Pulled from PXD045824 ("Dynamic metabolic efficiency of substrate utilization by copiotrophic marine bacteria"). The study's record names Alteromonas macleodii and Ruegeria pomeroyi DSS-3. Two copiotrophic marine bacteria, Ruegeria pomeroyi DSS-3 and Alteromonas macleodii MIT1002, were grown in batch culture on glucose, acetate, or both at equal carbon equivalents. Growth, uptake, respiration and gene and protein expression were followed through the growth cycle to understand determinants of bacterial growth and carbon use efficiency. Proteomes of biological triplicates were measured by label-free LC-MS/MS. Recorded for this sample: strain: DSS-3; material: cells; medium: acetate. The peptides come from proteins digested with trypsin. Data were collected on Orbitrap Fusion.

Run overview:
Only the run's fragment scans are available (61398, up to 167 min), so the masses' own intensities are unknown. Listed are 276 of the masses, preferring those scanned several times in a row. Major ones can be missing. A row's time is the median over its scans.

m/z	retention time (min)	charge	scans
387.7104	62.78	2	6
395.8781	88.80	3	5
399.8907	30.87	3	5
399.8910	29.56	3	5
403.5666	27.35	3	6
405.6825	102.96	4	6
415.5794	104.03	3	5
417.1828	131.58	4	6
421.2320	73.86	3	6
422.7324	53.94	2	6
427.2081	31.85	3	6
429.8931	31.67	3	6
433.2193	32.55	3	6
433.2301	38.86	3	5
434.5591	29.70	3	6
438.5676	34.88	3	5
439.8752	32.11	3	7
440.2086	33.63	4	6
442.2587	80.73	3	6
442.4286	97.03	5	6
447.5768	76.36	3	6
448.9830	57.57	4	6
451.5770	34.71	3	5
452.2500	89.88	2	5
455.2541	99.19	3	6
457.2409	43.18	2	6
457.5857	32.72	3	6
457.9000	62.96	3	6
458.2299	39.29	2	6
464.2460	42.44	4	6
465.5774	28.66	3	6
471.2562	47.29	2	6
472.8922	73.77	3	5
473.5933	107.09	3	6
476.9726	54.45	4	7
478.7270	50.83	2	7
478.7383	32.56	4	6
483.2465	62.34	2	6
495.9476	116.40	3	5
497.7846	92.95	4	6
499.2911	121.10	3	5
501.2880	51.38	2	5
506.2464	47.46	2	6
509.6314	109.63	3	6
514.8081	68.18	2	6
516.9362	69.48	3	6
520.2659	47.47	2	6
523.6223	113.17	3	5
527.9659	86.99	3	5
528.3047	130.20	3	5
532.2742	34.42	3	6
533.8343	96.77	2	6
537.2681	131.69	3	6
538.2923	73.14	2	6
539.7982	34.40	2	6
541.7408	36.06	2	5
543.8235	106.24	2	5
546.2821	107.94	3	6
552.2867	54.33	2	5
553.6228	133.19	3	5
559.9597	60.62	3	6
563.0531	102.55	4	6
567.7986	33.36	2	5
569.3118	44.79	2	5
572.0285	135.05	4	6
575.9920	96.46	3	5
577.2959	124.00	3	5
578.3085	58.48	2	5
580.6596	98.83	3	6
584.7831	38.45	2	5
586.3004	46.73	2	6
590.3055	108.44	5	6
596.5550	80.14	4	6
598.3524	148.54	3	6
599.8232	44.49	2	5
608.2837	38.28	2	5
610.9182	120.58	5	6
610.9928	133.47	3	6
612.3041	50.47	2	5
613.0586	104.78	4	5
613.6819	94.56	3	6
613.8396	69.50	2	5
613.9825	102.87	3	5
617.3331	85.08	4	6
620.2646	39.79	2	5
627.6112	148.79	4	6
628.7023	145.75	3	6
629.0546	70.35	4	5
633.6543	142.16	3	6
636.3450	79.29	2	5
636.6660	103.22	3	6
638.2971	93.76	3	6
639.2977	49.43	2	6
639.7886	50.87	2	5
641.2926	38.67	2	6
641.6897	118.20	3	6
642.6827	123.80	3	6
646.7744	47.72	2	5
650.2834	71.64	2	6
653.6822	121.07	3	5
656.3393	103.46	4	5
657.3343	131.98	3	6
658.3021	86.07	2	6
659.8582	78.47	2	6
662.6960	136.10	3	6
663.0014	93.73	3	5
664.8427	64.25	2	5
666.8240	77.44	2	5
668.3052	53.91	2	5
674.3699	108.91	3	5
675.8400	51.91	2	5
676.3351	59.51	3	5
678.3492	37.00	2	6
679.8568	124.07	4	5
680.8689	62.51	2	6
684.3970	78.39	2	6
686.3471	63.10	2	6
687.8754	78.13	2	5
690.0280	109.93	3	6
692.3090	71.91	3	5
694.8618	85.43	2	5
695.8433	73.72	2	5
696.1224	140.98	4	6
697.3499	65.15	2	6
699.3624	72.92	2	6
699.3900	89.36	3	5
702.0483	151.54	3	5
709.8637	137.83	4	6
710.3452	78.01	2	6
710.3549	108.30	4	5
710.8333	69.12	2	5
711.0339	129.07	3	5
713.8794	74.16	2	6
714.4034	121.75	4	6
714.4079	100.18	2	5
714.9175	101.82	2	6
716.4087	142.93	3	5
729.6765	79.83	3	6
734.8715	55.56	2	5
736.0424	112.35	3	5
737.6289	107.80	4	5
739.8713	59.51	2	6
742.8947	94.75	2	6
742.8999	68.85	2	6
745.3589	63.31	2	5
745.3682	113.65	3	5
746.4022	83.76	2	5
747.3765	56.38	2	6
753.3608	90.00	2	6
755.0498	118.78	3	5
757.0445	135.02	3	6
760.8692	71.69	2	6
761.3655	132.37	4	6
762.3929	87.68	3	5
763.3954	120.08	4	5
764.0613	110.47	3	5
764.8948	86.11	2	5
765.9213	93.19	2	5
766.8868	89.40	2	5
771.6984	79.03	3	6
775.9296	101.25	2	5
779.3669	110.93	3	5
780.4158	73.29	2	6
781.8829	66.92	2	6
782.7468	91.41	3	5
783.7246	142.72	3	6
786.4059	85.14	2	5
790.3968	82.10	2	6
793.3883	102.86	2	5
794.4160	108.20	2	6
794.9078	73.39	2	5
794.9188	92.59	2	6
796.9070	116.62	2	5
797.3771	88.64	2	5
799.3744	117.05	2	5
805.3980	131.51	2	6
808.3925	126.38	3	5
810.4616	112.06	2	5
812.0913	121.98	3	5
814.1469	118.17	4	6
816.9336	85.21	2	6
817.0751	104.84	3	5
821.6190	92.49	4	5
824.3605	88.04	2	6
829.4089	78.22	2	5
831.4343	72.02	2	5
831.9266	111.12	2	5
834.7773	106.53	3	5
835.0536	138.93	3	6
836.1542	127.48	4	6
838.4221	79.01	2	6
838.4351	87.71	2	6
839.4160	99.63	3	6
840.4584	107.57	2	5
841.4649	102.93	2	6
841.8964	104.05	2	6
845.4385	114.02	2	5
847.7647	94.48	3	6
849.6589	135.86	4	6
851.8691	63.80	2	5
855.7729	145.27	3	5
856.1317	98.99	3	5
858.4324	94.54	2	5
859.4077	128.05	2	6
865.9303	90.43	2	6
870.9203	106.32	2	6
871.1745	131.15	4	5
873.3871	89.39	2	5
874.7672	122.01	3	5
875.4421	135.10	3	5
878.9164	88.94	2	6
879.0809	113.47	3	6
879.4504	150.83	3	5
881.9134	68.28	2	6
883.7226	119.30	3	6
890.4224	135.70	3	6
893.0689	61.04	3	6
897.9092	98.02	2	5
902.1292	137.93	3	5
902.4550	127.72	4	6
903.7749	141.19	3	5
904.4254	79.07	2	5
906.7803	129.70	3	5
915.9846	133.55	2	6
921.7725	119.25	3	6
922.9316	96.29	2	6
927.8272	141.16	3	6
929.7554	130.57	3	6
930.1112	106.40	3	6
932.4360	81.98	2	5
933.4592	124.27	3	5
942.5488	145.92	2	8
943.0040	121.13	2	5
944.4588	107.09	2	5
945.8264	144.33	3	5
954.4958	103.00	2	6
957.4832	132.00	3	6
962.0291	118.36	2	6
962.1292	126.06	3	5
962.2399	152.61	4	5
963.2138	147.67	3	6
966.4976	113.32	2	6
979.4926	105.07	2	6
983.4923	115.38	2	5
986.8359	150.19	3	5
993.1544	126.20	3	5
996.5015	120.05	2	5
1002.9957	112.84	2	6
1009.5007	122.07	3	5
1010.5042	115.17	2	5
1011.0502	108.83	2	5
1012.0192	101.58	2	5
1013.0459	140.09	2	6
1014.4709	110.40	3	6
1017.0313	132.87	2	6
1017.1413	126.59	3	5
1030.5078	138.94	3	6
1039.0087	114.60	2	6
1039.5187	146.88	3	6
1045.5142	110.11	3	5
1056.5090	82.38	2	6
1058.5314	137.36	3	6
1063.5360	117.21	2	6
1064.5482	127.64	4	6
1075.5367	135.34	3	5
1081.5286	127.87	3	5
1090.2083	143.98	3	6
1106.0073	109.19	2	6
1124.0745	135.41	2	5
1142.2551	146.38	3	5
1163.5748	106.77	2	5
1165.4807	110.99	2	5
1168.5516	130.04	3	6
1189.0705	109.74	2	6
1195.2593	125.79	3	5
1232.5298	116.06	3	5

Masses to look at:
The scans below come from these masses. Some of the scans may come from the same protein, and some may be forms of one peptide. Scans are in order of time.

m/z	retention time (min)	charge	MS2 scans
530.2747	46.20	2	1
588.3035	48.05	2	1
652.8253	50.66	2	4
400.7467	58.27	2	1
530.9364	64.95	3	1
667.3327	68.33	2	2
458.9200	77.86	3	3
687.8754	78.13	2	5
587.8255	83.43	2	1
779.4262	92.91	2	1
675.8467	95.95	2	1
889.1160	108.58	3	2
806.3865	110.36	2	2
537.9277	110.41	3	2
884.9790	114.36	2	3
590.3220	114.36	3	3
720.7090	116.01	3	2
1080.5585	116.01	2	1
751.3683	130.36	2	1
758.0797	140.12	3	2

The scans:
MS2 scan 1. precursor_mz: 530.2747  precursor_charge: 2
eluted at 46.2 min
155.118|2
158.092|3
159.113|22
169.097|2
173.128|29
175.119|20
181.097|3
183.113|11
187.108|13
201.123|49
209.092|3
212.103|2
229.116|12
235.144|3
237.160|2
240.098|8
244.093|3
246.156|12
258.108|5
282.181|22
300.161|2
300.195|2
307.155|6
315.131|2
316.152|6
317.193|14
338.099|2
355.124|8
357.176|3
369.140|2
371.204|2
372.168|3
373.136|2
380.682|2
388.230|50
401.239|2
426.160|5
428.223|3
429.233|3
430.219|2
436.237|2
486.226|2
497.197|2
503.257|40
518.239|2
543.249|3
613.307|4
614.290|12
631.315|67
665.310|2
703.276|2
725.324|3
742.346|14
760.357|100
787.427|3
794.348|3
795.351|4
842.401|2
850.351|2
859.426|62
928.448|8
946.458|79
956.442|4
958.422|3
Interpreted peaks: y1 = 175.12; y2 = 246.16; y3 = 317.19; y4 = 388.23; y5 = 503.26; y6 = 631.32; y7 = 760.36; y7 2+ = 380.68; y8 = 859.43; y8 2+ = 430.22; y9 = 946.46; b2 = 201.12; b4 = 429.23; y1-NH3 = 158.09; y4-NH3 = 371.20; y5-NH3 = 486.23; y6-H2O = 613.31; y6-NH3 = 614.29; y6-H2O 2+ = 307.16; y7-H2O = 742.35; y7-NH3 2+ = 372.17; y8-NH3 = 842.40; y9-H2O = 928.45; b2-H2O = 183.11; b3-H2O = 282.18; a2 = 173.13; a4 = 401.24; internal SV-CO = 159.11; internal SV-H2O = 169.10; internal SV = 187.11; internal VE = 229.12; internal EQ-H2O = 240.10; internal QD = 244.09; internal EQ = 258.11; internal QDA = 315.13; internal SVE = 316.15; internal EQD-H2O = 355.12; internal VEQ = 357.18; internal EQD = 373.14
Call: ISVEQDAAAR - 0.99

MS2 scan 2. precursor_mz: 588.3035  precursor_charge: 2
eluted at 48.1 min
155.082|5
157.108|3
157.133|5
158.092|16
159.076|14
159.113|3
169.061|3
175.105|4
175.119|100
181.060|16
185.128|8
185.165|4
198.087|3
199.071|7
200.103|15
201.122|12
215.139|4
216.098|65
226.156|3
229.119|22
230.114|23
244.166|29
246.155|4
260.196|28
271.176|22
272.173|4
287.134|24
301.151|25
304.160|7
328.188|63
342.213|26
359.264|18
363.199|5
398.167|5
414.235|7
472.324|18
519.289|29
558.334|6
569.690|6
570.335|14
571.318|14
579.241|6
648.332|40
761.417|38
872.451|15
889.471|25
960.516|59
Interpreted peaks: y1 = 175.12; y3 = 363.20; y5 = 519.29; y6 = 648.33; y7 = 761.42; y8 = 889.47; y9 = 960.52; b2 = 216.10; b3 = 287.13; y1-H2O = 157.11; y1-NH3 = 158.09; y8-NH3 = 872.45; b2-H2O = 198.09; b2-NH3 = 199.07; b4-NH3 = 398.17; internal QA = 200.10; internal VT = 201.12
Call: SQAQIEGVTSR - 0.99

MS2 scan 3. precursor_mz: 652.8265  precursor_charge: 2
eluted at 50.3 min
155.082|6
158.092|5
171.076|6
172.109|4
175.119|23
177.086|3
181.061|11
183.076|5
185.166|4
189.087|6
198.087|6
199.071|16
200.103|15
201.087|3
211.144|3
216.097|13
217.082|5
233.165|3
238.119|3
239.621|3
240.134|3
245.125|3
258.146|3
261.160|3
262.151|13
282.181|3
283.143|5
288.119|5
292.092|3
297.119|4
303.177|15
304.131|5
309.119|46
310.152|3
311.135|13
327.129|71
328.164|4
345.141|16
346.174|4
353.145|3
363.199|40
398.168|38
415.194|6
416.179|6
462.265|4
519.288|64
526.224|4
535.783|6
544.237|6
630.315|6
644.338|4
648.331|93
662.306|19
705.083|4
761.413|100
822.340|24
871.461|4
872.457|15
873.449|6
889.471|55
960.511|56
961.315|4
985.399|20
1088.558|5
Relative to scan 2, the neutral mass is about 129.05 Da heavier. The peaks in common include that scan's y1, y3, y5, y6, y7, y8 and y9. Shifted by that mass: scan 2's b2 to 345.14 (b3 here), b3 to 416.18 (b4 here).
Interpreted peaks: y1 = 175.12; y2 = 262.15; y3 = 363.20; y4 = 462.27; y5 = 519.29; y6 = 648.33; y7 = 761.41; y8 = 889.47; y9 = 960.51; y10 = 1088.56; b2 = 217.08; b3 = 345.14; b4 = 416.18; b5 = 544.24; y1-NH3 = 158.09; y2-NH3 = 245.13; y3-NH3 = 346.17; y6-H2O = 630.32; y8-H2O = 871.46; y10-H2O 2+ = 535.78; b2-H2O = 199.07; b3-H2O = 327.13; b4-H2O = 398.17; b5-H2O = 526.22; a2 = 189.09; internal QA-CO = 172.11; internal SQ-H2O = 198.09; internal QA = 200.10; internal SQ = 216.10; internal GVT-H2O = 240.13; internal GVT = 258.15; internal QAQ = 328.16; internal SQAQ = 415.19
Call: ESQAQIEGVTSR - 0.99

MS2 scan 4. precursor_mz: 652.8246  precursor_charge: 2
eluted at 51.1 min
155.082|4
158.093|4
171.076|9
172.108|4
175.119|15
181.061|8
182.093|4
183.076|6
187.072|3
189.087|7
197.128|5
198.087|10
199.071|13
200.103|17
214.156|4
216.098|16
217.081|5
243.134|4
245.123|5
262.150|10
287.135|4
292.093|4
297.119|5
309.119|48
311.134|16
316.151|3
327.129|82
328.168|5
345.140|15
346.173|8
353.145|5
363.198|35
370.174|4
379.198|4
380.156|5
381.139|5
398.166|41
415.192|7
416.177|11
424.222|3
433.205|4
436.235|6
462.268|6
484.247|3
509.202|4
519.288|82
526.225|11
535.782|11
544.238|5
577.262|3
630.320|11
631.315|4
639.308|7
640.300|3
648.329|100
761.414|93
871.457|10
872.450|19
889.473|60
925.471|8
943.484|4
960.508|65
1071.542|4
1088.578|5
The same precursor as scan 3. Recurring here: scan 3's y3, y4, y5, y6, y7, y8, y9 and y10.
Interpreted peaks: y1 = 175.12; y2 = 262.15; y3 = 363.20; y4 = 462.27; y5 = 519.29; y6 = 648.33; y7 = 761.41; y8 = 889.47; y9 = 960.51; y10 = 1088.58; b2 = 217.08; b3 = 345.14; b4 = 416.18; b5 = 544.24; y1-NH3 = 158.09; y2-NH3 = 245.12; y3-NH3 = 346.17; y6-H2O = 630.32; y8-H2O = 871.46; y8-NH3 = 872.45; y8-H2O 2+ = 436.24; y9-NH3 = 943.48; y10-NH3 = 1071.54; y10-H2O 2+ = 535.78; b2-H2O = 199.07; b3-H2O = 327.13; b4-H2O = 398.17; b5-H2O = 526.23; b6-H2O = 639.31; a2 = 189.09; internal QA-CO = 172.11; internal EG = 187.07; internal SQ-H2O = 198.09; internal QA = 200.10; internal SQ = 216.10; internal IE = 243.13; internal SQA = 287.14; internal SQAQ = 415.19
Call: ESQAQIEGVTSR - 0.99

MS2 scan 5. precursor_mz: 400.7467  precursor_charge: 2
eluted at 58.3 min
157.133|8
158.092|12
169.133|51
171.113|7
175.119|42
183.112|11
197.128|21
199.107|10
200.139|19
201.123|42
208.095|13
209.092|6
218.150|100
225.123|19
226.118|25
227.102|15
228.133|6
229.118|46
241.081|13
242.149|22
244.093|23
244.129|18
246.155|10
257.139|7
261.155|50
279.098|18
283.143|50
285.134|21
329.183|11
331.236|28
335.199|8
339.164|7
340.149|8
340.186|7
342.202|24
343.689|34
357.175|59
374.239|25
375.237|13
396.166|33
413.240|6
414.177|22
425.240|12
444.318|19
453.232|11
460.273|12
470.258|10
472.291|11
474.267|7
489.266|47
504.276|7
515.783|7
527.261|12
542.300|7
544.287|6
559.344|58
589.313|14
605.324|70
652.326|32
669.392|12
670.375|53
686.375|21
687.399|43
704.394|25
Interpreted peaks: y2 = 218.15; y3 = 331.24; y4 = 444.32; y5 = 559.34; y6 = 687.40; b2 = 242.15; b3 = 357.18; b4 = 470.26; y2-H2O = 200.14; y2-NH3 = 201.12; y6-H2O = 669.39; y6-NH3 = 670.38; y6-H2O 2+ = 335.20; b2-NH3 = 225.12; b3-H2O = 339.16; b3-NH3 = 340.15; b4-NH3 = 453.23; a3 = 329.18; internal DLI = 342.20; internal DLIA = 413.24
Call: LQDLIAK - 0.99

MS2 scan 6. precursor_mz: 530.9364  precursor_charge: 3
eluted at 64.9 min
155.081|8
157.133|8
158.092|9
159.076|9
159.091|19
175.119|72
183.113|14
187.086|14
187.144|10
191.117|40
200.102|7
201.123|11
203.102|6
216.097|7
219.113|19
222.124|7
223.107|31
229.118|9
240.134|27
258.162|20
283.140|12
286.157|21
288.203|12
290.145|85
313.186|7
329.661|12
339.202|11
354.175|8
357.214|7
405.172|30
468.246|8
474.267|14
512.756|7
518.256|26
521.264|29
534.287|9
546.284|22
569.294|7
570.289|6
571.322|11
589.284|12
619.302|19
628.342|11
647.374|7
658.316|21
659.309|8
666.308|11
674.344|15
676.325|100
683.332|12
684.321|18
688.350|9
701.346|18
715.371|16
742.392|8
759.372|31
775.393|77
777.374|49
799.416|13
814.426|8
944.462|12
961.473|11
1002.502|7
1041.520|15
Interpreted peaks: y1 = 175.12; y2 = 290.15; y3 = 405.17; y4 = 518.26; y5 = 619.30; y6 = 676.33; y7 = 777.37; b3 = 357.21; b6 = 701.35; b7 = 814.43; y1-NH3 = 158.09; y6-H2O = 658.32; y6-H2O 2+ = 329.66; b2-H2O = 240.13; b3-H2O = 339.20; b4-H2O = 468.25; b5-H2O = 569.29; b6-H2O = 683.33; b6-NH3 = 684.32; internal TG = 159.08; internal VE-CO = 201.12; internal TN = 216.10; internal VE = 229.12
Call: EKVETNLTGTLDDR - 0.99
Probably mixed in: VWTQEELR [z=2] - y2 = 288.20; y4 = 546.28; y5 = 674.34; y6 = 775.39; y7 = 961.47

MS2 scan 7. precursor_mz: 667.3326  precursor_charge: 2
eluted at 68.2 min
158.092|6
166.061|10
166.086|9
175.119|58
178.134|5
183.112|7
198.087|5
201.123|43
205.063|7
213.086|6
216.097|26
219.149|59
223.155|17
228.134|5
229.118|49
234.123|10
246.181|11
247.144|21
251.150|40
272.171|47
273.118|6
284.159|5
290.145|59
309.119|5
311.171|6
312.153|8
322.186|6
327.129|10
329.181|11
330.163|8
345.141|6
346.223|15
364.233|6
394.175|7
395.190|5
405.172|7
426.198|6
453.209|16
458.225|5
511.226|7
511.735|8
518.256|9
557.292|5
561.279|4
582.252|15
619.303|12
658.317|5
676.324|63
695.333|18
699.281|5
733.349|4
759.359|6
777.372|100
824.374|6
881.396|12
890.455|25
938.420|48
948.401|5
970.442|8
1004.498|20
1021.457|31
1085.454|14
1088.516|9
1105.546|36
Compared with scan 6, the neutral mass is about 257.14 Da lighter. The peaks in common include that scan's y1, y2, y3, y4, y5, y6 and y7. Shifted by that mass: that scan's b7 to 557.29 (b5 here).
Interpreted peaks: y1 = 175.12; y2 = 290.15; y3 = 405.17; y4 = 518.26; y5 = 619.30; y6 = 676.32; y7 = 777.37; y8 = 890.46; y9 = 1004.50; y10 = 1105.55; b2 = 229.12; b3 = 330.16; b5 = 557.29; y1-NH3 = 158.09; y2-NH3 = 273.12; y7-H2O = 759.36; y10-NH3 = 1088.52; b3-H2O = 312.15; b4-H2O = 426.20; a2 = 201.12; internal TN-H2O = 198.09; internal TN = 216.10; internal NL = 228.13; internal TNL-H2O = 311.17; internal ETN-H2O = 327.13; internal TNL = 329.18; internal ETN = 345.14; internal ETNL = 458.23
Call: VETNLTGTLDDR - 0.99
Probably mixed in: FVM(+15.99)GGELEYDR [z=2] - b2 = 247.14; y3 = 453.21; y4 = 582.25; y5 = 695.33; y6 = 824.37; y7 = 881.40; y8 = 938.42; y9 = 1085.45

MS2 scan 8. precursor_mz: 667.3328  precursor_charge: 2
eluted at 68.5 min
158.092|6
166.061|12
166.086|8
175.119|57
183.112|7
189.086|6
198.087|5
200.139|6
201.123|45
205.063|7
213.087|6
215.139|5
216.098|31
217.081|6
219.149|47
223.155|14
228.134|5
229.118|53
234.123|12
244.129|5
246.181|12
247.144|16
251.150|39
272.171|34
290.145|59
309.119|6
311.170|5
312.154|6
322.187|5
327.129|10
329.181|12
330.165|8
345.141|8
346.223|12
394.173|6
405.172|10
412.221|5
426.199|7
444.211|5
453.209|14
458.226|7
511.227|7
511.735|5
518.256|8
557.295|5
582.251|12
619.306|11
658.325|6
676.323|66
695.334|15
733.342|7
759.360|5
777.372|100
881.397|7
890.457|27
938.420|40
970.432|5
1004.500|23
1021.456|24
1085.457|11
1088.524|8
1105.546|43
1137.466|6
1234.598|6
Same precursor as scan 7 and at about the same time. The peaks in common include that scan's y3, y4, y5, y6, y7, y8, y9 and y10.
Interpreted peaks: y1 = 175.12; y2 = 290.15; y3 = 405.17; y4 = 518.26; y5 = 619.31; y6 = 676.32; y7 = 777.37; y8 = 890.46; y9 = 1004.50; y10 = 1105.55; y11 = 1234.60; b2 = 229.12; b3 = 330.17; b4 = 444.21; b5 = 557.30; y1-NH3 = 158.09; y7-H2O = 759.36; y10-NH3 = 1088.52; b3-H2O = 312.15; b4-H2O = 426.20; a2 = 201.12; parent-H2O 2+ = 658.33; internal TN-H2O = 198.09; internal NL-CO = 200.14; internal LT = 215.14; internal TN = 216.10; internal NL = 228.13; internal TNL-H2O = 311.17; internal ETN-H2O = 327.13; internal TNL = 329.18; internal ETN = 345.14; internal ETNL = 458.23
Call: VETNLTGTLDDR - 0.99
Probably mixed in: FVM(+15.99)GGELEYDR [z=2] - b2 = 247.14; y3 = 453.21; y4 = 582.25; y5 = 695.33; y7 = 881.40; y8 = 938.42; y9 = 1085.46

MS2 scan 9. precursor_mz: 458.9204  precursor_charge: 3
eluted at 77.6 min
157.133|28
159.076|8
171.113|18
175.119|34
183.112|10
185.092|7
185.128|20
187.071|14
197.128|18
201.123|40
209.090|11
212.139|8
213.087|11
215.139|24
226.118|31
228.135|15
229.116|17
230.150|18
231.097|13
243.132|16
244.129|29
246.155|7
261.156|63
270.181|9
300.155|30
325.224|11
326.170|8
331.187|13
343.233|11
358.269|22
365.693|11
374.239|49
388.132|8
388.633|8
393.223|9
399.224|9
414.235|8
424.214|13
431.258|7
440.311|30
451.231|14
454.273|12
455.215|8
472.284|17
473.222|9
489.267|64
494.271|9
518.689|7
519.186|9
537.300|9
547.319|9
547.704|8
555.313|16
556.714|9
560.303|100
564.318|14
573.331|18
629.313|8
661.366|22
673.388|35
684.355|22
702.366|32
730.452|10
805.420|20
Interpreted peaks: y2 = 261.16; y3 = 374.24; y4 = 489.27; y5 = 560.30; y6 = 673.39; b2 = 230.15; b3 = 343.23; b6 = 702.37; y2-NH3 = 244.13; b2-H2O = 212.14; b3-H2O = 325.22; b5-H2O = 555.31; b6-H2O = 684.36; b7-H2O 2+ = 399.22; internal LA-CO = 157.13; internal AD-CO = 159.08; internal LA = 185.13; internal AD = 187.07; internal ET-H2O = 213.09; internal LE-CO = 215.14; internal LN = 228.14; internal ET = 231.10; internal LE = 243.13; internal LAD = 300.16; internal LETE = 473.22
Call: TKLETELADLNK - 0.99

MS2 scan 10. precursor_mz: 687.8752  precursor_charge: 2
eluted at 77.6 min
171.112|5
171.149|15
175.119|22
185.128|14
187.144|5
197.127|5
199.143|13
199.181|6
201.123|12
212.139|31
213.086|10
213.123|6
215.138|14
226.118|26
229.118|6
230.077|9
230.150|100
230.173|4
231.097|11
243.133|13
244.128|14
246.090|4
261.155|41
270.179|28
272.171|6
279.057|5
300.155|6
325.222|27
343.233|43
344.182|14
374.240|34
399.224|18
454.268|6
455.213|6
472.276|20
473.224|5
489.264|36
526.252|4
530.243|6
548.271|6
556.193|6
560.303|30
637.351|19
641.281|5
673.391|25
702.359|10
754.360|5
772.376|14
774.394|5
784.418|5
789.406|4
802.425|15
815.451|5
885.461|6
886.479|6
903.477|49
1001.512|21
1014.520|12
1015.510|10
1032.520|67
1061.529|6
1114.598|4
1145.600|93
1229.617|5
Same neutral mass as scan 9, at another charge and at about the same time. Shared peaks include that scan's b2, b3, b6, y2, y3, y4, y5 and y6.
Interpreted peaks: y2 = 261.16; y3 = 374.24; y4 = 489.26; y5 = 560.30; y6 = 673.39; y7 = 802.43; y8 = 903.48; y9 = 1032.52; y10 = 1145.60; y11 2+ = 637.35; b2 = 230.15; b3 = 343.23; b4 = 472.28; b6 = 702.36; b7 = 815.45; b8 = 886.48; b9 = 1001.51; b10 = 1114.60; y2-NH3 = 244.13; y7-H2O = 784.42; y8-H2O = 885.46; y9-H2O = 1014.52; b2-H2O = 212.14; b2-NH3 = 213.12; b3-H2O = 325.22; b4-H2O = 454.27; b7-H2O 2+ = 399.22; internal LA = 185.13; internal DL-CO = 201.12; internal ET-H2O = 213.09; internal LE-CO = 215.14; internal DL = 229.12; internal ET = 231.10; internal LE = 243.13; internal LAD = 300.16; internal LET = 344.18; internal LETE = 473.22
Call: TKLETELADLNK - 0.99

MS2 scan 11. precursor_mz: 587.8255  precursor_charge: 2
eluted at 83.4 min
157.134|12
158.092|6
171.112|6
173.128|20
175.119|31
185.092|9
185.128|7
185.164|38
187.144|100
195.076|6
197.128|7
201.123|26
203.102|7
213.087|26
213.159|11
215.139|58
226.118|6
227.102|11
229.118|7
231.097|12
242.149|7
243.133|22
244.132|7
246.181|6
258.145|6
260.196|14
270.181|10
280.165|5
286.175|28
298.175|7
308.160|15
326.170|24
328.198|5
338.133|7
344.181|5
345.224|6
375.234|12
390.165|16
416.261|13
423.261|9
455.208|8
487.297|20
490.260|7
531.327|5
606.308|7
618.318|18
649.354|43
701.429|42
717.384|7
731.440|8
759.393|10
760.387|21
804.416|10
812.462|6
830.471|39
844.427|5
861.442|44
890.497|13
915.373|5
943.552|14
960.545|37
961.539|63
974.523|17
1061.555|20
Interpreted peaks: y1 = 175.12; y3 = 375.23; y4 = 490.26; y5 = 618.32; y6 = 717.38; y7 = 804.42; y8 = 861.44; y9 = 974.52; y10 = 1061.56; b2 = 201.12; y1-NH3 = 158.09; a2 = 173.13; internal SLG = 258.15
Call: ISLGSVQDLSR - 0.99
Probably mixed in: ETIEITAAGLR [z=2] - b2 = 231.10; b3 = 344.18; y3 = 345.22; y4 = 416.26; y5 = 487.30; y7 = 701.43; y8 = 830.47; y9 = 943.55

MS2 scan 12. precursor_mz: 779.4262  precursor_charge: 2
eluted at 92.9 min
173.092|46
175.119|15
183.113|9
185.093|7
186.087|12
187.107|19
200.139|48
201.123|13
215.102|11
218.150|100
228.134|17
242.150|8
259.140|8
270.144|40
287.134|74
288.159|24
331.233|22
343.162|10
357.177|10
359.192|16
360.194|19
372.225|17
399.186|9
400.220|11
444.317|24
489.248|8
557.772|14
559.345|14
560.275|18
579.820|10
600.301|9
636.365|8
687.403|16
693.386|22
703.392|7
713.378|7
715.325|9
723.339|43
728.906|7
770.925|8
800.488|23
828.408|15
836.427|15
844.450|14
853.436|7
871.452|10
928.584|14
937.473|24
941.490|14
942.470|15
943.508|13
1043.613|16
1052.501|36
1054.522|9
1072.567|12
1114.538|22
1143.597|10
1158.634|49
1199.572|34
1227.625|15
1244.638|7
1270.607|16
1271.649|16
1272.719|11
Compared with scan 5, this peptide measures about 757.36 Da heavier. Recurring here: scan 5's y2, y3, y4, y5 and y6. Shifted by that mass: that scan's b3 to 1114.54 (b10 here), b4 to 1227.63 (b11 here).
Interpreted peaks: y2 = 218.15; y3 = 331.23; y4 = 444.32; y5 = 559.35; y6 = 687.40; y7 = 800.49; y8 = 928.58; y9 = 1043.61; y10 = 1158.63; y10 2+ = 579.82; y11 2+ = 636.37; y12 2+ = 693.39; y13 2+ = 728.91; b2 = 173.09; b3 = 287.13; b4 = 400.22; b8 = 871.45; b10 = 1114.54; b10 2+ = 557.77; b11 = 1227.63; y2-H2O = 200.14; y2-NH3 = 201.12; b8-H2O = 853.44; a3 = 259.14; a4 = 372.23; internal AN = 186.09; internal NI = 228.13; internal LQ = 242.15; internal NID = 343.16; internal LQD = 357.18
Call: TANIDDKLQDLIAK - 0.99

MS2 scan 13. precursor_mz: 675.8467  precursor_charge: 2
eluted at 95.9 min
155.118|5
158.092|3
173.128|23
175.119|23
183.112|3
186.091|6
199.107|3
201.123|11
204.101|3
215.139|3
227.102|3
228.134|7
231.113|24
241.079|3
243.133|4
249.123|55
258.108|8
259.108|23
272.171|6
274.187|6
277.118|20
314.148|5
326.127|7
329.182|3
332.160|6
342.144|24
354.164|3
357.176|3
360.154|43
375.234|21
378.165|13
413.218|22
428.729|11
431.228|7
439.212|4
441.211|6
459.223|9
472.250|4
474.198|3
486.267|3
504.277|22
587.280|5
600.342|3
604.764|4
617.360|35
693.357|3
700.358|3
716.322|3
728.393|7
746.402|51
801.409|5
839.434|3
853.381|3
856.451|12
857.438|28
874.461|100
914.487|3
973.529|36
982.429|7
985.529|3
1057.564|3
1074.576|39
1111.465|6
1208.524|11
Interpreted peaks: y1 = 175.12; y2 = 274.19; y3 = 375.23; y4 = 504.28; y5 = 617.36; y6 = 746.40; y7 = 874.46; y8 = 973.53; y9 = 1074.58; b2 = 277.12; b3 = 378.17; y1-NH3 = 158.09; y4-H2O = 486.27; y6-H2O = 728.39; y7-H2O = 856.45; y7-NH3 = 857.44; y7-H2O 2+ = 428.73; b2-H2O = 259.11; b3-H2O = 360.15; b4-H2O = 459.22; b5-H2O = 587.28; b6-H2O = 716.32; a2 = 249.12; internal TV-CO = 173.13; internal TV-H2O = 183.11; internal TV = 201.12; internal EL-CO = 215.14; internal VQ = 228.13; internal EL = 243.13; internal QE = 258.11; internal TVQ = 329.18; internal VQE = 357.18
Call: EFTVQELETVR - 0.99

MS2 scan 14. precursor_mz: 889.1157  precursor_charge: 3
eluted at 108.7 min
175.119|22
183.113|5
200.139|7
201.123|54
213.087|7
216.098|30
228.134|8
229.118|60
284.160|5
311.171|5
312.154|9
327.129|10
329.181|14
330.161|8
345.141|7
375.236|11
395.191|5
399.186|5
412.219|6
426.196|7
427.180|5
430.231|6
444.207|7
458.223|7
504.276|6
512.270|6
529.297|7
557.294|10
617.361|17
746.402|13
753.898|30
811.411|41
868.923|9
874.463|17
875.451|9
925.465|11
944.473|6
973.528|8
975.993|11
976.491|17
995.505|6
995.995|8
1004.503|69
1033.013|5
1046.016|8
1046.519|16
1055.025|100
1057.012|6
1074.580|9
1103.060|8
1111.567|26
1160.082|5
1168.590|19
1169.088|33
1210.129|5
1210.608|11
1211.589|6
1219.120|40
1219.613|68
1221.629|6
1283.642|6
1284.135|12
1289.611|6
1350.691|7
Compared with scan 13, this peptide measures about 1314.65 Da heavier. Shared peaks include that scan's y1, y3, y4, y5, y6, y7, y8 and y9.
Interpreted peaks: y1 = 175.12; y3 = 375.24; y4 = 504.28; y5 = 617.36; y6 = 746.40; y7 = 874.46; y8 = 973.53; y9 = 1074.58; y11 = 1350.69; y12 2+ = 753.90; y13 2+ = 811.41; y14 2+ = 868.92; y15 2+ = 925.47; y16 2+ = 975.99; y17 2+ = 1004.50; y18 2+ = 1055.03; y19 2+ = 1111.57; y20 2+ = 1168.59; y21 2+ = 1219.12; y22 2+ = 1283.64; b2 = 229.12; b3 = 330.16; b4 = 444.21; b5 = 557.29; y17-H2O 2+ = 995.51; y17-NH3 2+ = 996.00; y18-H2O 2+ = 1046.02; y18-NH3 2+ = 1046.52; y19-NH3 2+ = 1103.06; y20-NH3 2+ = 1160.08; y21-NH3 2+ = 1210.61; b3-H2O = 312.15; b4-H2O = 426.20; b4-NH3 = 427.18; a2 = 201.12; a5 = 529.30; internal NL-CO = 200.14; internal TN = 216.10; internal NL = 228.13; internal TNL-H2O = 311.17; internal ETN-H2O = 327.13; internal TNL = 329.18; internal ETN = 345.14; internal TNLT = 430.23; internal ETNL = 458.22; y16 2+ isotope = 976.49; y20 2+ isotope = 1169.09; y21 2+ isotope = 1219.61; y22 2+ isotope = 1284.14
Call: VETNLTGTLDDREFTVQELETVR - 0.99

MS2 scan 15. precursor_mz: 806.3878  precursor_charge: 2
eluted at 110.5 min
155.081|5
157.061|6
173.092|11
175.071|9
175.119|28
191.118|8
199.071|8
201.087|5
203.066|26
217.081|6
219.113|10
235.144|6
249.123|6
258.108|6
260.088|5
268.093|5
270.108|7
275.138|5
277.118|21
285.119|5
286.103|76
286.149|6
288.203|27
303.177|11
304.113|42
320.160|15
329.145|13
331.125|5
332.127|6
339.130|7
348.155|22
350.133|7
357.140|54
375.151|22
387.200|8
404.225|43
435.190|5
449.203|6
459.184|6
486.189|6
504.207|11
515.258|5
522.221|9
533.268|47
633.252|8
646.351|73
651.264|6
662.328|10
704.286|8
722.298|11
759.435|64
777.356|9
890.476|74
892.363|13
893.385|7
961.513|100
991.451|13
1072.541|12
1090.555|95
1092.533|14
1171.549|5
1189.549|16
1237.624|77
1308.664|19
Interpreted peaks: y1 = 175.12; y2 = 303.18; y3 = 404.23; y4 = 533.27; y5 = 646.35; y6 = 759.44; y7 = 890.48; y8 = 961.51; y9 = 1090.56; y10 = 1237.62; y11 = 1308.66; b2 = 203.07; b3 = 304.11; b4 = 375.15; b5 = 522.22; b6 = 651.26; b7 = 722.30; y2-NH3 = 286.15; y3-NH3 = 387.20; y4-H2O = 515.26; y9-H2O = 1072.54; b3-H2O = 286.10; b4-H2O = 357.14; b5-H2O = 504.21; b6-H2O = 633.25; b7-H2O = 704.29; a2 = 175.07; internal TA-H2O = 155.08; internal TA = 173.09; internal AF-CO = 191.12; internal DT-H2O = 199.07; internal EA = 201.09; internal DT = 217.08; internal AF = 219.11; internal FE-CO = 249.12; internal FE = 277.12; internal TAF = 320.16; internal EAM = 332.13; internal AFE = 348.16; internal DTAF = 435.19; internal TAFE = 449.20
Call: SDTAFEAMILETQR - 0.99

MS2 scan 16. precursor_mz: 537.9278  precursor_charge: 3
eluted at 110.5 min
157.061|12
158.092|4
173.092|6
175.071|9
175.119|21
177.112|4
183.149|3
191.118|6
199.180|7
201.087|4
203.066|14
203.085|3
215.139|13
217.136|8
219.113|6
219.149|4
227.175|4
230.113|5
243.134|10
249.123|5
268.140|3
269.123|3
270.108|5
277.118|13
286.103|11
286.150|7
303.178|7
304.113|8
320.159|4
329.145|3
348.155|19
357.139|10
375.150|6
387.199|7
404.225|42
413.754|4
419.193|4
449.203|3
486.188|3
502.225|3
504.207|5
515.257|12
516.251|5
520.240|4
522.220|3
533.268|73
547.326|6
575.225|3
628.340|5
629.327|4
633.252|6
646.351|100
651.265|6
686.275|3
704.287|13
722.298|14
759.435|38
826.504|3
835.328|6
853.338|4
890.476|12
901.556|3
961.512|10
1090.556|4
Same neutral mass as scan 15, at another charge and at about the same time. Recurring here: that scan's y2, y3, y4, y5, y6, y7, y8 and y9.
Interpreted peaks: y1 = 175.12; y2 = 303.18; y3 = 404.23; y4 = 533.27; y5 = 646.35; y6 = 759.44; y7 = 890.48; y8 = 961.51; y9 = 1090.56; b2 = 203.07; b3 = 304.11; b4 = 375.15; b5 = 522.22; b6 = 651.27; b7 = 722.30; b8 = 853.34; y1-NH3 = 158.09; y2-NH3 = 286.15; y3-NH3 = 387.20; y4-H2O = 515.26; y5-H2O = 628.34; y5-NH3 = 629.33; b3-H2O = 286.10; b4-H2O = 357.14; b5-H2O = 504.21; b6-H2O = 633.25; b7-H2O = 704.29; b8-H2O = 835.33; a2 = 175.07; internal TA = 173.09; internal AF-CO = 191.12; internal IL-CO = 199.18; internal EA = 201.09; internal AM = 203.09; internal LE-CO = 215.14; internal AF = 219.11; internal IL = 227.18; internal TQ = 230.11; internal LE = 243.13; internal FE-CO = 249.12; internal FE = 277.12; internal TAF = 320.16; internal AFE = 348.16; internal AFEA = 419.19; internal TAFE = 449.20
Call: SDTAFEAMILETQR - 0.99

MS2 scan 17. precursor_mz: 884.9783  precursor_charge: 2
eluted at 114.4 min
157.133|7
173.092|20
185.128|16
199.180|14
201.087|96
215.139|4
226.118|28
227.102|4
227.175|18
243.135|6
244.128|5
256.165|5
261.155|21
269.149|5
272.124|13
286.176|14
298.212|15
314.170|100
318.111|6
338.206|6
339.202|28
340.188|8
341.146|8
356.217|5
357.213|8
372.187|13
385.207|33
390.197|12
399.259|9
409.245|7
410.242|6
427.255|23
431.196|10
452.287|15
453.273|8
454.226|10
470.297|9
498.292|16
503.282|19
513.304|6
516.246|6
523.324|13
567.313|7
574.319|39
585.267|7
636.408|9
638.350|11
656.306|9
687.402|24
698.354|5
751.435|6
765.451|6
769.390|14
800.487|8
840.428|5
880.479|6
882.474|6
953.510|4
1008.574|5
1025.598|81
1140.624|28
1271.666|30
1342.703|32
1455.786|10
Interpreted peaks: y2 = 261.16; y3 = 390.20; y4 = 503.28; y5 = 574.32; y6 = 687.40; y7 = 800.49; y9 = 1025.60; y9 2+ = 513.30; y10 = 1140.62; y11 = 1271.67; y12 = 1342.70; y13 = 1455.79; b2 = 201.09; b3 = 314.17; b4 = 427.26; b5 = 498.29; y2-NH3 = 244.13; y3-H2O = 372.19; y9-NH3 = 1008.57; b4-H2O = 409.25; a2 = 173.09; a3 = 286.18; a4 = 399.26; a5 = 470.30; internal LA-CO = 157.13; internal LA = 185.13; internal IL-CO = 199.18; internal EI-CO = 215.14; internal PQ = 226.12; internal IL = 227.18; internal EI = 243.14; internal ILA = 298.21; internal AMD = 318.11; internal EIL-H2O = 338.21; internal PQI = 339.20; internal DPQ = 341.15; internal EIL = 356.22; internal LAMD = 431.20; internal PQII = 452.29; internal DPQI = 454.23; internal PQIIA = 523.32; internal PQIIAL = 636.41
Call: AEILAMDPQIIALENK - 0.99

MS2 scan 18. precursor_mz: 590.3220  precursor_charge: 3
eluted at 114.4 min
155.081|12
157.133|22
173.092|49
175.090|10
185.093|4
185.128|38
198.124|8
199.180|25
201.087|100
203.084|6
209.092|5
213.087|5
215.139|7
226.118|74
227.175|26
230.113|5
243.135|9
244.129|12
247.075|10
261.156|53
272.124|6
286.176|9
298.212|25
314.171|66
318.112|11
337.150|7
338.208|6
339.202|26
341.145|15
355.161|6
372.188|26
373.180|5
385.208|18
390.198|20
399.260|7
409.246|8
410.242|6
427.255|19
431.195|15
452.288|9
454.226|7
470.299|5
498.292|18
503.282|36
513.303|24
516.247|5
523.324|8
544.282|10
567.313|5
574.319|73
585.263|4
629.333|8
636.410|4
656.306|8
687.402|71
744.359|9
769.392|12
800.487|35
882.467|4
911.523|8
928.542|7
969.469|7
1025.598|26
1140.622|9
The same neutral mass as scan 17, at another charge and at about the same time. The peaks in common include scan 17's y3, y4, y5, y6, y7, y9, y9 2+ and y10.
Interpreted peaks: y2 = 261.16; y3 = 390.20; y4 = 503.28; y5 = 574.32; y6 = 687.40; y7 = 800.49; y8 = 928.54; y9 = 1025.60; y9 2+ = 513.30; y10 = 1140.62; b2 = 201.09; b3 = 314.17; b4 = 427.26; b5 = 498.29; b6 = 629.33; b7 = 744.36; b9 = 969.47; y2-NH3 = 244.13; y3-H2O = 372.19; y8-NH3 = 911.52; b4-H2O = 409.25; a2 = 173.09; a3 = 286.18; a4 = 399.26; a5 = 470.30; internal LA-CO = 157.13; internal AM-CO = 175.09; internal DP-CO = 185.09; internal LA = 185.13; internal PQ-CO = 198.12; internal IL-CO = 199.18; internal AM = 203.08; internal DP = 213.09; internal EI-CO = 215.14; internal PQ = 226.12; internal IL = 227.18; internal EI = 243.14; internal MD = 247.08; internal ILA = 298.21; internal AMD = 318.11; internal PQI = 339.20; internal DPQ = 341.15; internal LAMD = 431.20; internal PQII = 452.29; internal DPQI = 454.23; internal PQIIA = 523.32; internal PQIIAL = 636.41
Call: AEILAMDPQIIALENK - 0.99

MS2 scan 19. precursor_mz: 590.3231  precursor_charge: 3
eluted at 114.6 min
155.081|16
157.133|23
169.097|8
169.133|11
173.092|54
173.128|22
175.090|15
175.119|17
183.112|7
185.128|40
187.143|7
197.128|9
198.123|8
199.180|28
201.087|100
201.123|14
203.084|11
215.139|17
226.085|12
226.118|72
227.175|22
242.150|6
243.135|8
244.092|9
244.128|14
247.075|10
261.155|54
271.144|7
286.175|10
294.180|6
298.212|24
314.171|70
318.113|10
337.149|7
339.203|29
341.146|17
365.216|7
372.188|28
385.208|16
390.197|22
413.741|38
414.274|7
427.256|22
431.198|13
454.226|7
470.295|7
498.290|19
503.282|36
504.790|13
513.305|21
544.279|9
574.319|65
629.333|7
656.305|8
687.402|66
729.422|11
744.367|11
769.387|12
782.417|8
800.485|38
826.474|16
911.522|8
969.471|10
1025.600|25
The same precursor as scan 18 and at about the same time. The peaks in common include scan 18's y2, y3, y4, y5, y6, y7, y9 and y9 2+.
Interpreted peaks: y2 = 261.16; y3 = 390.20; y4 = 503.28; y5 = 574.32; y6 = 687.40; y7 = 800.49; y9 = 1025.60; y9 2+ = 513.31; b2 = 201.09; b3 = 314.17; b4 = 427.26; b5 = 498.29; b6 = 629.33; b9 = 969.47; y2-NH3 = 244.13; y3-H2O = 372.19; y8-NH3 = 911.52; y9-NH3 2+ = 504.79; a2 = 173.09; a3 = 286.18; a5 = 470.30; internal LA-CO = 157.13; internal AM-CO = 175.09; internal LA = 185.13; internal PQ-CO = 198.12; internal IL-CO = 199.18; internal AM = 203.08; internal EI-CO = 215.14; internal PQ = 226.12; internal IL = 227.18; internal QI = 242.15; internal EI = 243.14; internal EN = 244.09; internal MD = 247.08; internal ILA = 298.21; internal AMD = 318.11; internal PQI = 339.20; internal DPQ = 341.15; internal LAMD = 431.20; internal DPQI = 454.23
Call: AEILAMDPQIIALENK - 0.99

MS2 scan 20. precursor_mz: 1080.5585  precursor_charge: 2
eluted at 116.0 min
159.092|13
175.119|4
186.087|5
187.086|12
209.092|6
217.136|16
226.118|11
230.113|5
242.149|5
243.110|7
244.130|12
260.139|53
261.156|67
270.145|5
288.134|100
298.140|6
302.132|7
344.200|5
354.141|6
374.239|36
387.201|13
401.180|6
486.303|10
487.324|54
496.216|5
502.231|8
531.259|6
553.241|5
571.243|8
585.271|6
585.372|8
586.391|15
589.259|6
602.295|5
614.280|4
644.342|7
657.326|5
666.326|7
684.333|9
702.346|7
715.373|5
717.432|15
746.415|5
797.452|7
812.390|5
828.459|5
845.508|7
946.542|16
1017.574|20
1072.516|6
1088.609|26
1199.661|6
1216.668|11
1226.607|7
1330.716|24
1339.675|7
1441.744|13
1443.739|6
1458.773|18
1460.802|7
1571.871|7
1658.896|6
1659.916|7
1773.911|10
Interpreted peaks: y2 = 261.16; y3 = 374.24; y4 = 487.32; y5 = 586.39; y6 = 717.43; y8 = 946.54; y9 = 1017.57; y10 = 1088.61; y11 = 1216.67; y12 = 1330.72; y13 = 1458.77; y14 = 1571.87; y15 = 1658.90; y16 = 1773.91; b2 = 288.13; b3 = 387.20; b4 = 502.23; b5 = 589.26; b6 = 702.35; b9 = 1072.52; y2-NH3 = 244.13; y7-NH3 = 828.46; y11-NH3 = 1199.66; y13-NH3 = 1441.74; b5-H2O = 571.24; b6-H2O = 684.33; b7-H2O = 812.39; a2 = 260.14; internal TQ = 230.11; internal LQ = 242.15; internal QN = 243.11; internal VDS = 302.13; internal MVL = 344.20; internal WVD = 401.18; Imm-W = 159.09
Call: TWVDSLQNQAATQMVLINK - 0.99

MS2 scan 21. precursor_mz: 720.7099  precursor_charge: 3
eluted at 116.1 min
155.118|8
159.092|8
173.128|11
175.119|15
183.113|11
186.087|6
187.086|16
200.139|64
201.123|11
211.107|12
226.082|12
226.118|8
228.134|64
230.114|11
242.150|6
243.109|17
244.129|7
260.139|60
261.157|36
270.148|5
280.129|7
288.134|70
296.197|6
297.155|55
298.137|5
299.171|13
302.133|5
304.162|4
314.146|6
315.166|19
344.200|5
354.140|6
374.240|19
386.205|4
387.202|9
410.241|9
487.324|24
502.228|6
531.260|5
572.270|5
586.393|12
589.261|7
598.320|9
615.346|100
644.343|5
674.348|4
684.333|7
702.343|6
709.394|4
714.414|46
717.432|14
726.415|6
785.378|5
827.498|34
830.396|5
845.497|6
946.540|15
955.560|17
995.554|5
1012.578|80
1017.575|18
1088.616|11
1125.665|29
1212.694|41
The same neutral mass as scan 20, in a different charge state and at about the same time. Shared peaks include scan 20's y2, y3, y4, y5, y6, y8, y9 and y10.
Interpreted peaks: y2 = 261.16; y3 = 374.24; y4 = 487.32; y5 = 586.39; y6 = 717.43; y7 = 845.50; y8 = 946.54; y9 = 1017.58; y10 = 1088.62; b2 = 288.13; b3 = 387.20; b4 = 502.23; b5 = 589.26; b6 = 702.34; y2-NH3 = 244.13; b6-H2O = 684.33; a2 = 260.14; a6 = 674.35; internal VDS = 302.13; internal NQA = 314.15; internal MVL = 344.20; Imm-W = 159.09
Call: TWVDSLQNQAATQMVLINK - 0.99

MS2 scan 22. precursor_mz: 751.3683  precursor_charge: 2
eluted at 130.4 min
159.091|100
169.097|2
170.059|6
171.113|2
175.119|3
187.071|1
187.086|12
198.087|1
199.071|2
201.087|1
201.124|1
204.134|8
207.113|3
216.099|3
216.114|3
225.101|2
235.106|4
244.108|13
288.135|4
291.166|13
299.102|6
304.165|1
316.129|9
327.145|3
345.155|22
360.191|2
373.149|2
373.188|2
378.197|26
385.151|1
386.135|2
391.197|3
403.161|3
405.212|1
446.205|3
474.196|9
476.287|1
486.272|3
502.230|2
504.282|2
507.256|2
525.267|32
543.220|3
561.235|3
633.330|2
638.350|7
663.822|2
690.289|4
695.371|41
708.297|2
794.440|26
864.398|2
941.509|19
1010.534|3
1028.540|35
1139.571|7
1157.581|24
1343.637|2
Interpreted peaks: y2 = 204.13; y3 = 291.17; y4 = 378.20; y5 = 525.27; y6 = 638.35; y7 = 695.37; y8 = 794.44; y9 = 941.51; y10 = 1028.54; y11 = 1157.58; b3 = 345.16; b4 = 474.20; b5 = 561.24; b6 = 708.30; y4-H2O = 360.19; y5-H2O = 507.26; y10-H2O = 1010.53; y11-H2O = 1139.57; y12-NH3 2+ = 663.82; b3-H2O = 327.15; b5-H2O = 543.22; b6-H2O = 690.29; a4 = 446.21; internal GI = 171.11; internal SF-CO = 207.11; internal GW-CO = 216.11; internal SF = 235.11; internal GW = 244.11; internal WE-CO = 288.14; internal FVG = 304.17; internal WE = 316.13; internal GWE = 373.15; internal WES-H2O = 385.15; internal SFVG = 391.20; internal WES = 403.16; internal GIFS = 405.21; Imm-W = 159.09
Call: TGWESFVGIFSSGK - 0.99

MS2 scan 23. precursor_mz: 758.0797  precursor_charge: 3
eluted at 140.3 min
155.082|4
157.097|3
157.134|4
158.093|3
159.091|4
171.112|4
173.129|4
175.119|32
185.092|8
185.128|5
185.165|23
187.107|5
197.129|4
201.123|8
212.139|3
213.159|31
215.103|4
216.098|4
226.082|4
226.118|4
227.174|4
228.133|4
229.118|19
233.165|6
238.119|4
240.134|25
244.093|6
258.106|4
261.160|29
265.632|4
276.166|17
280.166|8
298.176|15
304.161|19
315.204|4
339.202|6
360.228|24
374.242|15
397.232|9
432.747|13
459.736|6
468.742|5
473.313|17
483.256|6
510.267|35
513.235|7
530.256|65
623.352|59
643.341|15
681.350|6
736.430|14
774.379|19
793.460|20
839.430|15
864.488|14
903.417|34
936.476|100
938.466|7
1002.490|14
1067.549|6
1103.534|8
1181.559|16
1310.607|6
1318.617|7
Interpreted peaks: y1 = 175.12; y2 = 304.16; y4 = 530.26; y4 2+ = 265.63; y5 = 643.34; y6 = 774.38; y7 = 903.42; y8 = 1002.49; y9 = 1103.53; y11 = 1318.62; b2 = 213.16; b3 = 360.23; b4 = 473.31; y1-NH3 = 158.09; y4-NH3 = 513.24; a2 = 185.17; internal LPS-H2O = 280.17; internal LPS = 298.18; internal LFL = 374.24; internal PSLAN = 483.26
Call: VLFLLPSLANTTVEMIPEER - 0.99

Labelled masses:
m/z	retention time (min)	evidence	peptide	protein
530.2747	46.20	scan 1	ISVEQDAAAR	Uncharacterized protein (Q5LN87)
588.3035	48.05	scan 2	SQAQIEGVTSR	Uncharacterized protein (Q5LN87)
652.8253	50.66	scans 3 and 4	ESQAQIEGVTSR	Uncharacterized protein (Q5LN87)
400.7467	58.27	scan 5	LQDLIAK	Uncharacterized protein (Q5LN87)
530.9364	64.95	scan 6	EKVETNLTGTLDDR	Uncharacterized protein (Q5LN87)
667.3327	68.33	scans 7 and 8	VETNLTGTLDDR	Uncharacterized protein (Q5LN87)
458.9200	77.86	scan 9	TKLETELADLNK	Uncharacterized protein (Q5LN87)
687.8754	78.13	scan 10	TKLETELADLNK	Uncharacterized protein (Q5LN87)
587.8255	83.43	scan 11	ISLGSVQDLSR	gntR
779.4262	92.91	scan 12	TANIDDKLQDLIAK	Uncharacterized protein (Q5LN87)
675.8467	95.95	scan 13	EFTVQELETVR	Uncharacterized protein (Q5LN87)
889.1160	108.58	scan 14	VETNLTGTLDDREFTVQELETVR	Uncharacterized protein (Q5LN87)
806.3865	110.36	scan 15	SDTAFEAMILETQR	Uncharacterized protein (Q5LN87)
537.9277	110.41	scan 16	SDTAFEAMILETQR	Uncharacterized protein (Q5LN87)
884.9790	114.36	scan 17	AEILAMDPQIIALENK	Uncharacterized protein (Q5LN87)
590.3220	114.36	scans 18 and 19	AEILAMDPQIIALENK	Uncharacterized protein (Q5LN87)
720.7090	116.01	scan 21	TWVDSLQNQAATQMVLINK	Uncharacterized protein (Q5LN87)
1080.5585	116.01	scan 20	TWVDSLQNQAATQMVLINK	Uncharacterized protein (Q5LN87)
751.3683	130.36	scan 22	TGWESFVGIFSSGK	Uncharacterized protein (Q5LN87)
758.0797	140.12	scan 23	VLFLLPSLANTTVEMIPEER	gntR

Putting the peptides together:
- Scans 1, 2, 3, 4, 5, 6, 7, 8, 9, 10, 12, 13, 14, 15, 16, 17, 18, 19, 20, 21 and 22: 14 peptides of Uncharacterized protein (SPO3325, Q5LN87). These scans cover residues 2-15, 19-30, 91-104, 115-128, 148-210 and 238-256 of its 359 residues.
- Scans 11 and 23: 2 peptides of Transcriptional regulator, GntR family (gntR, Q5LUA6). These scans cover residues 235-254 and 430-440 of its 464 residues.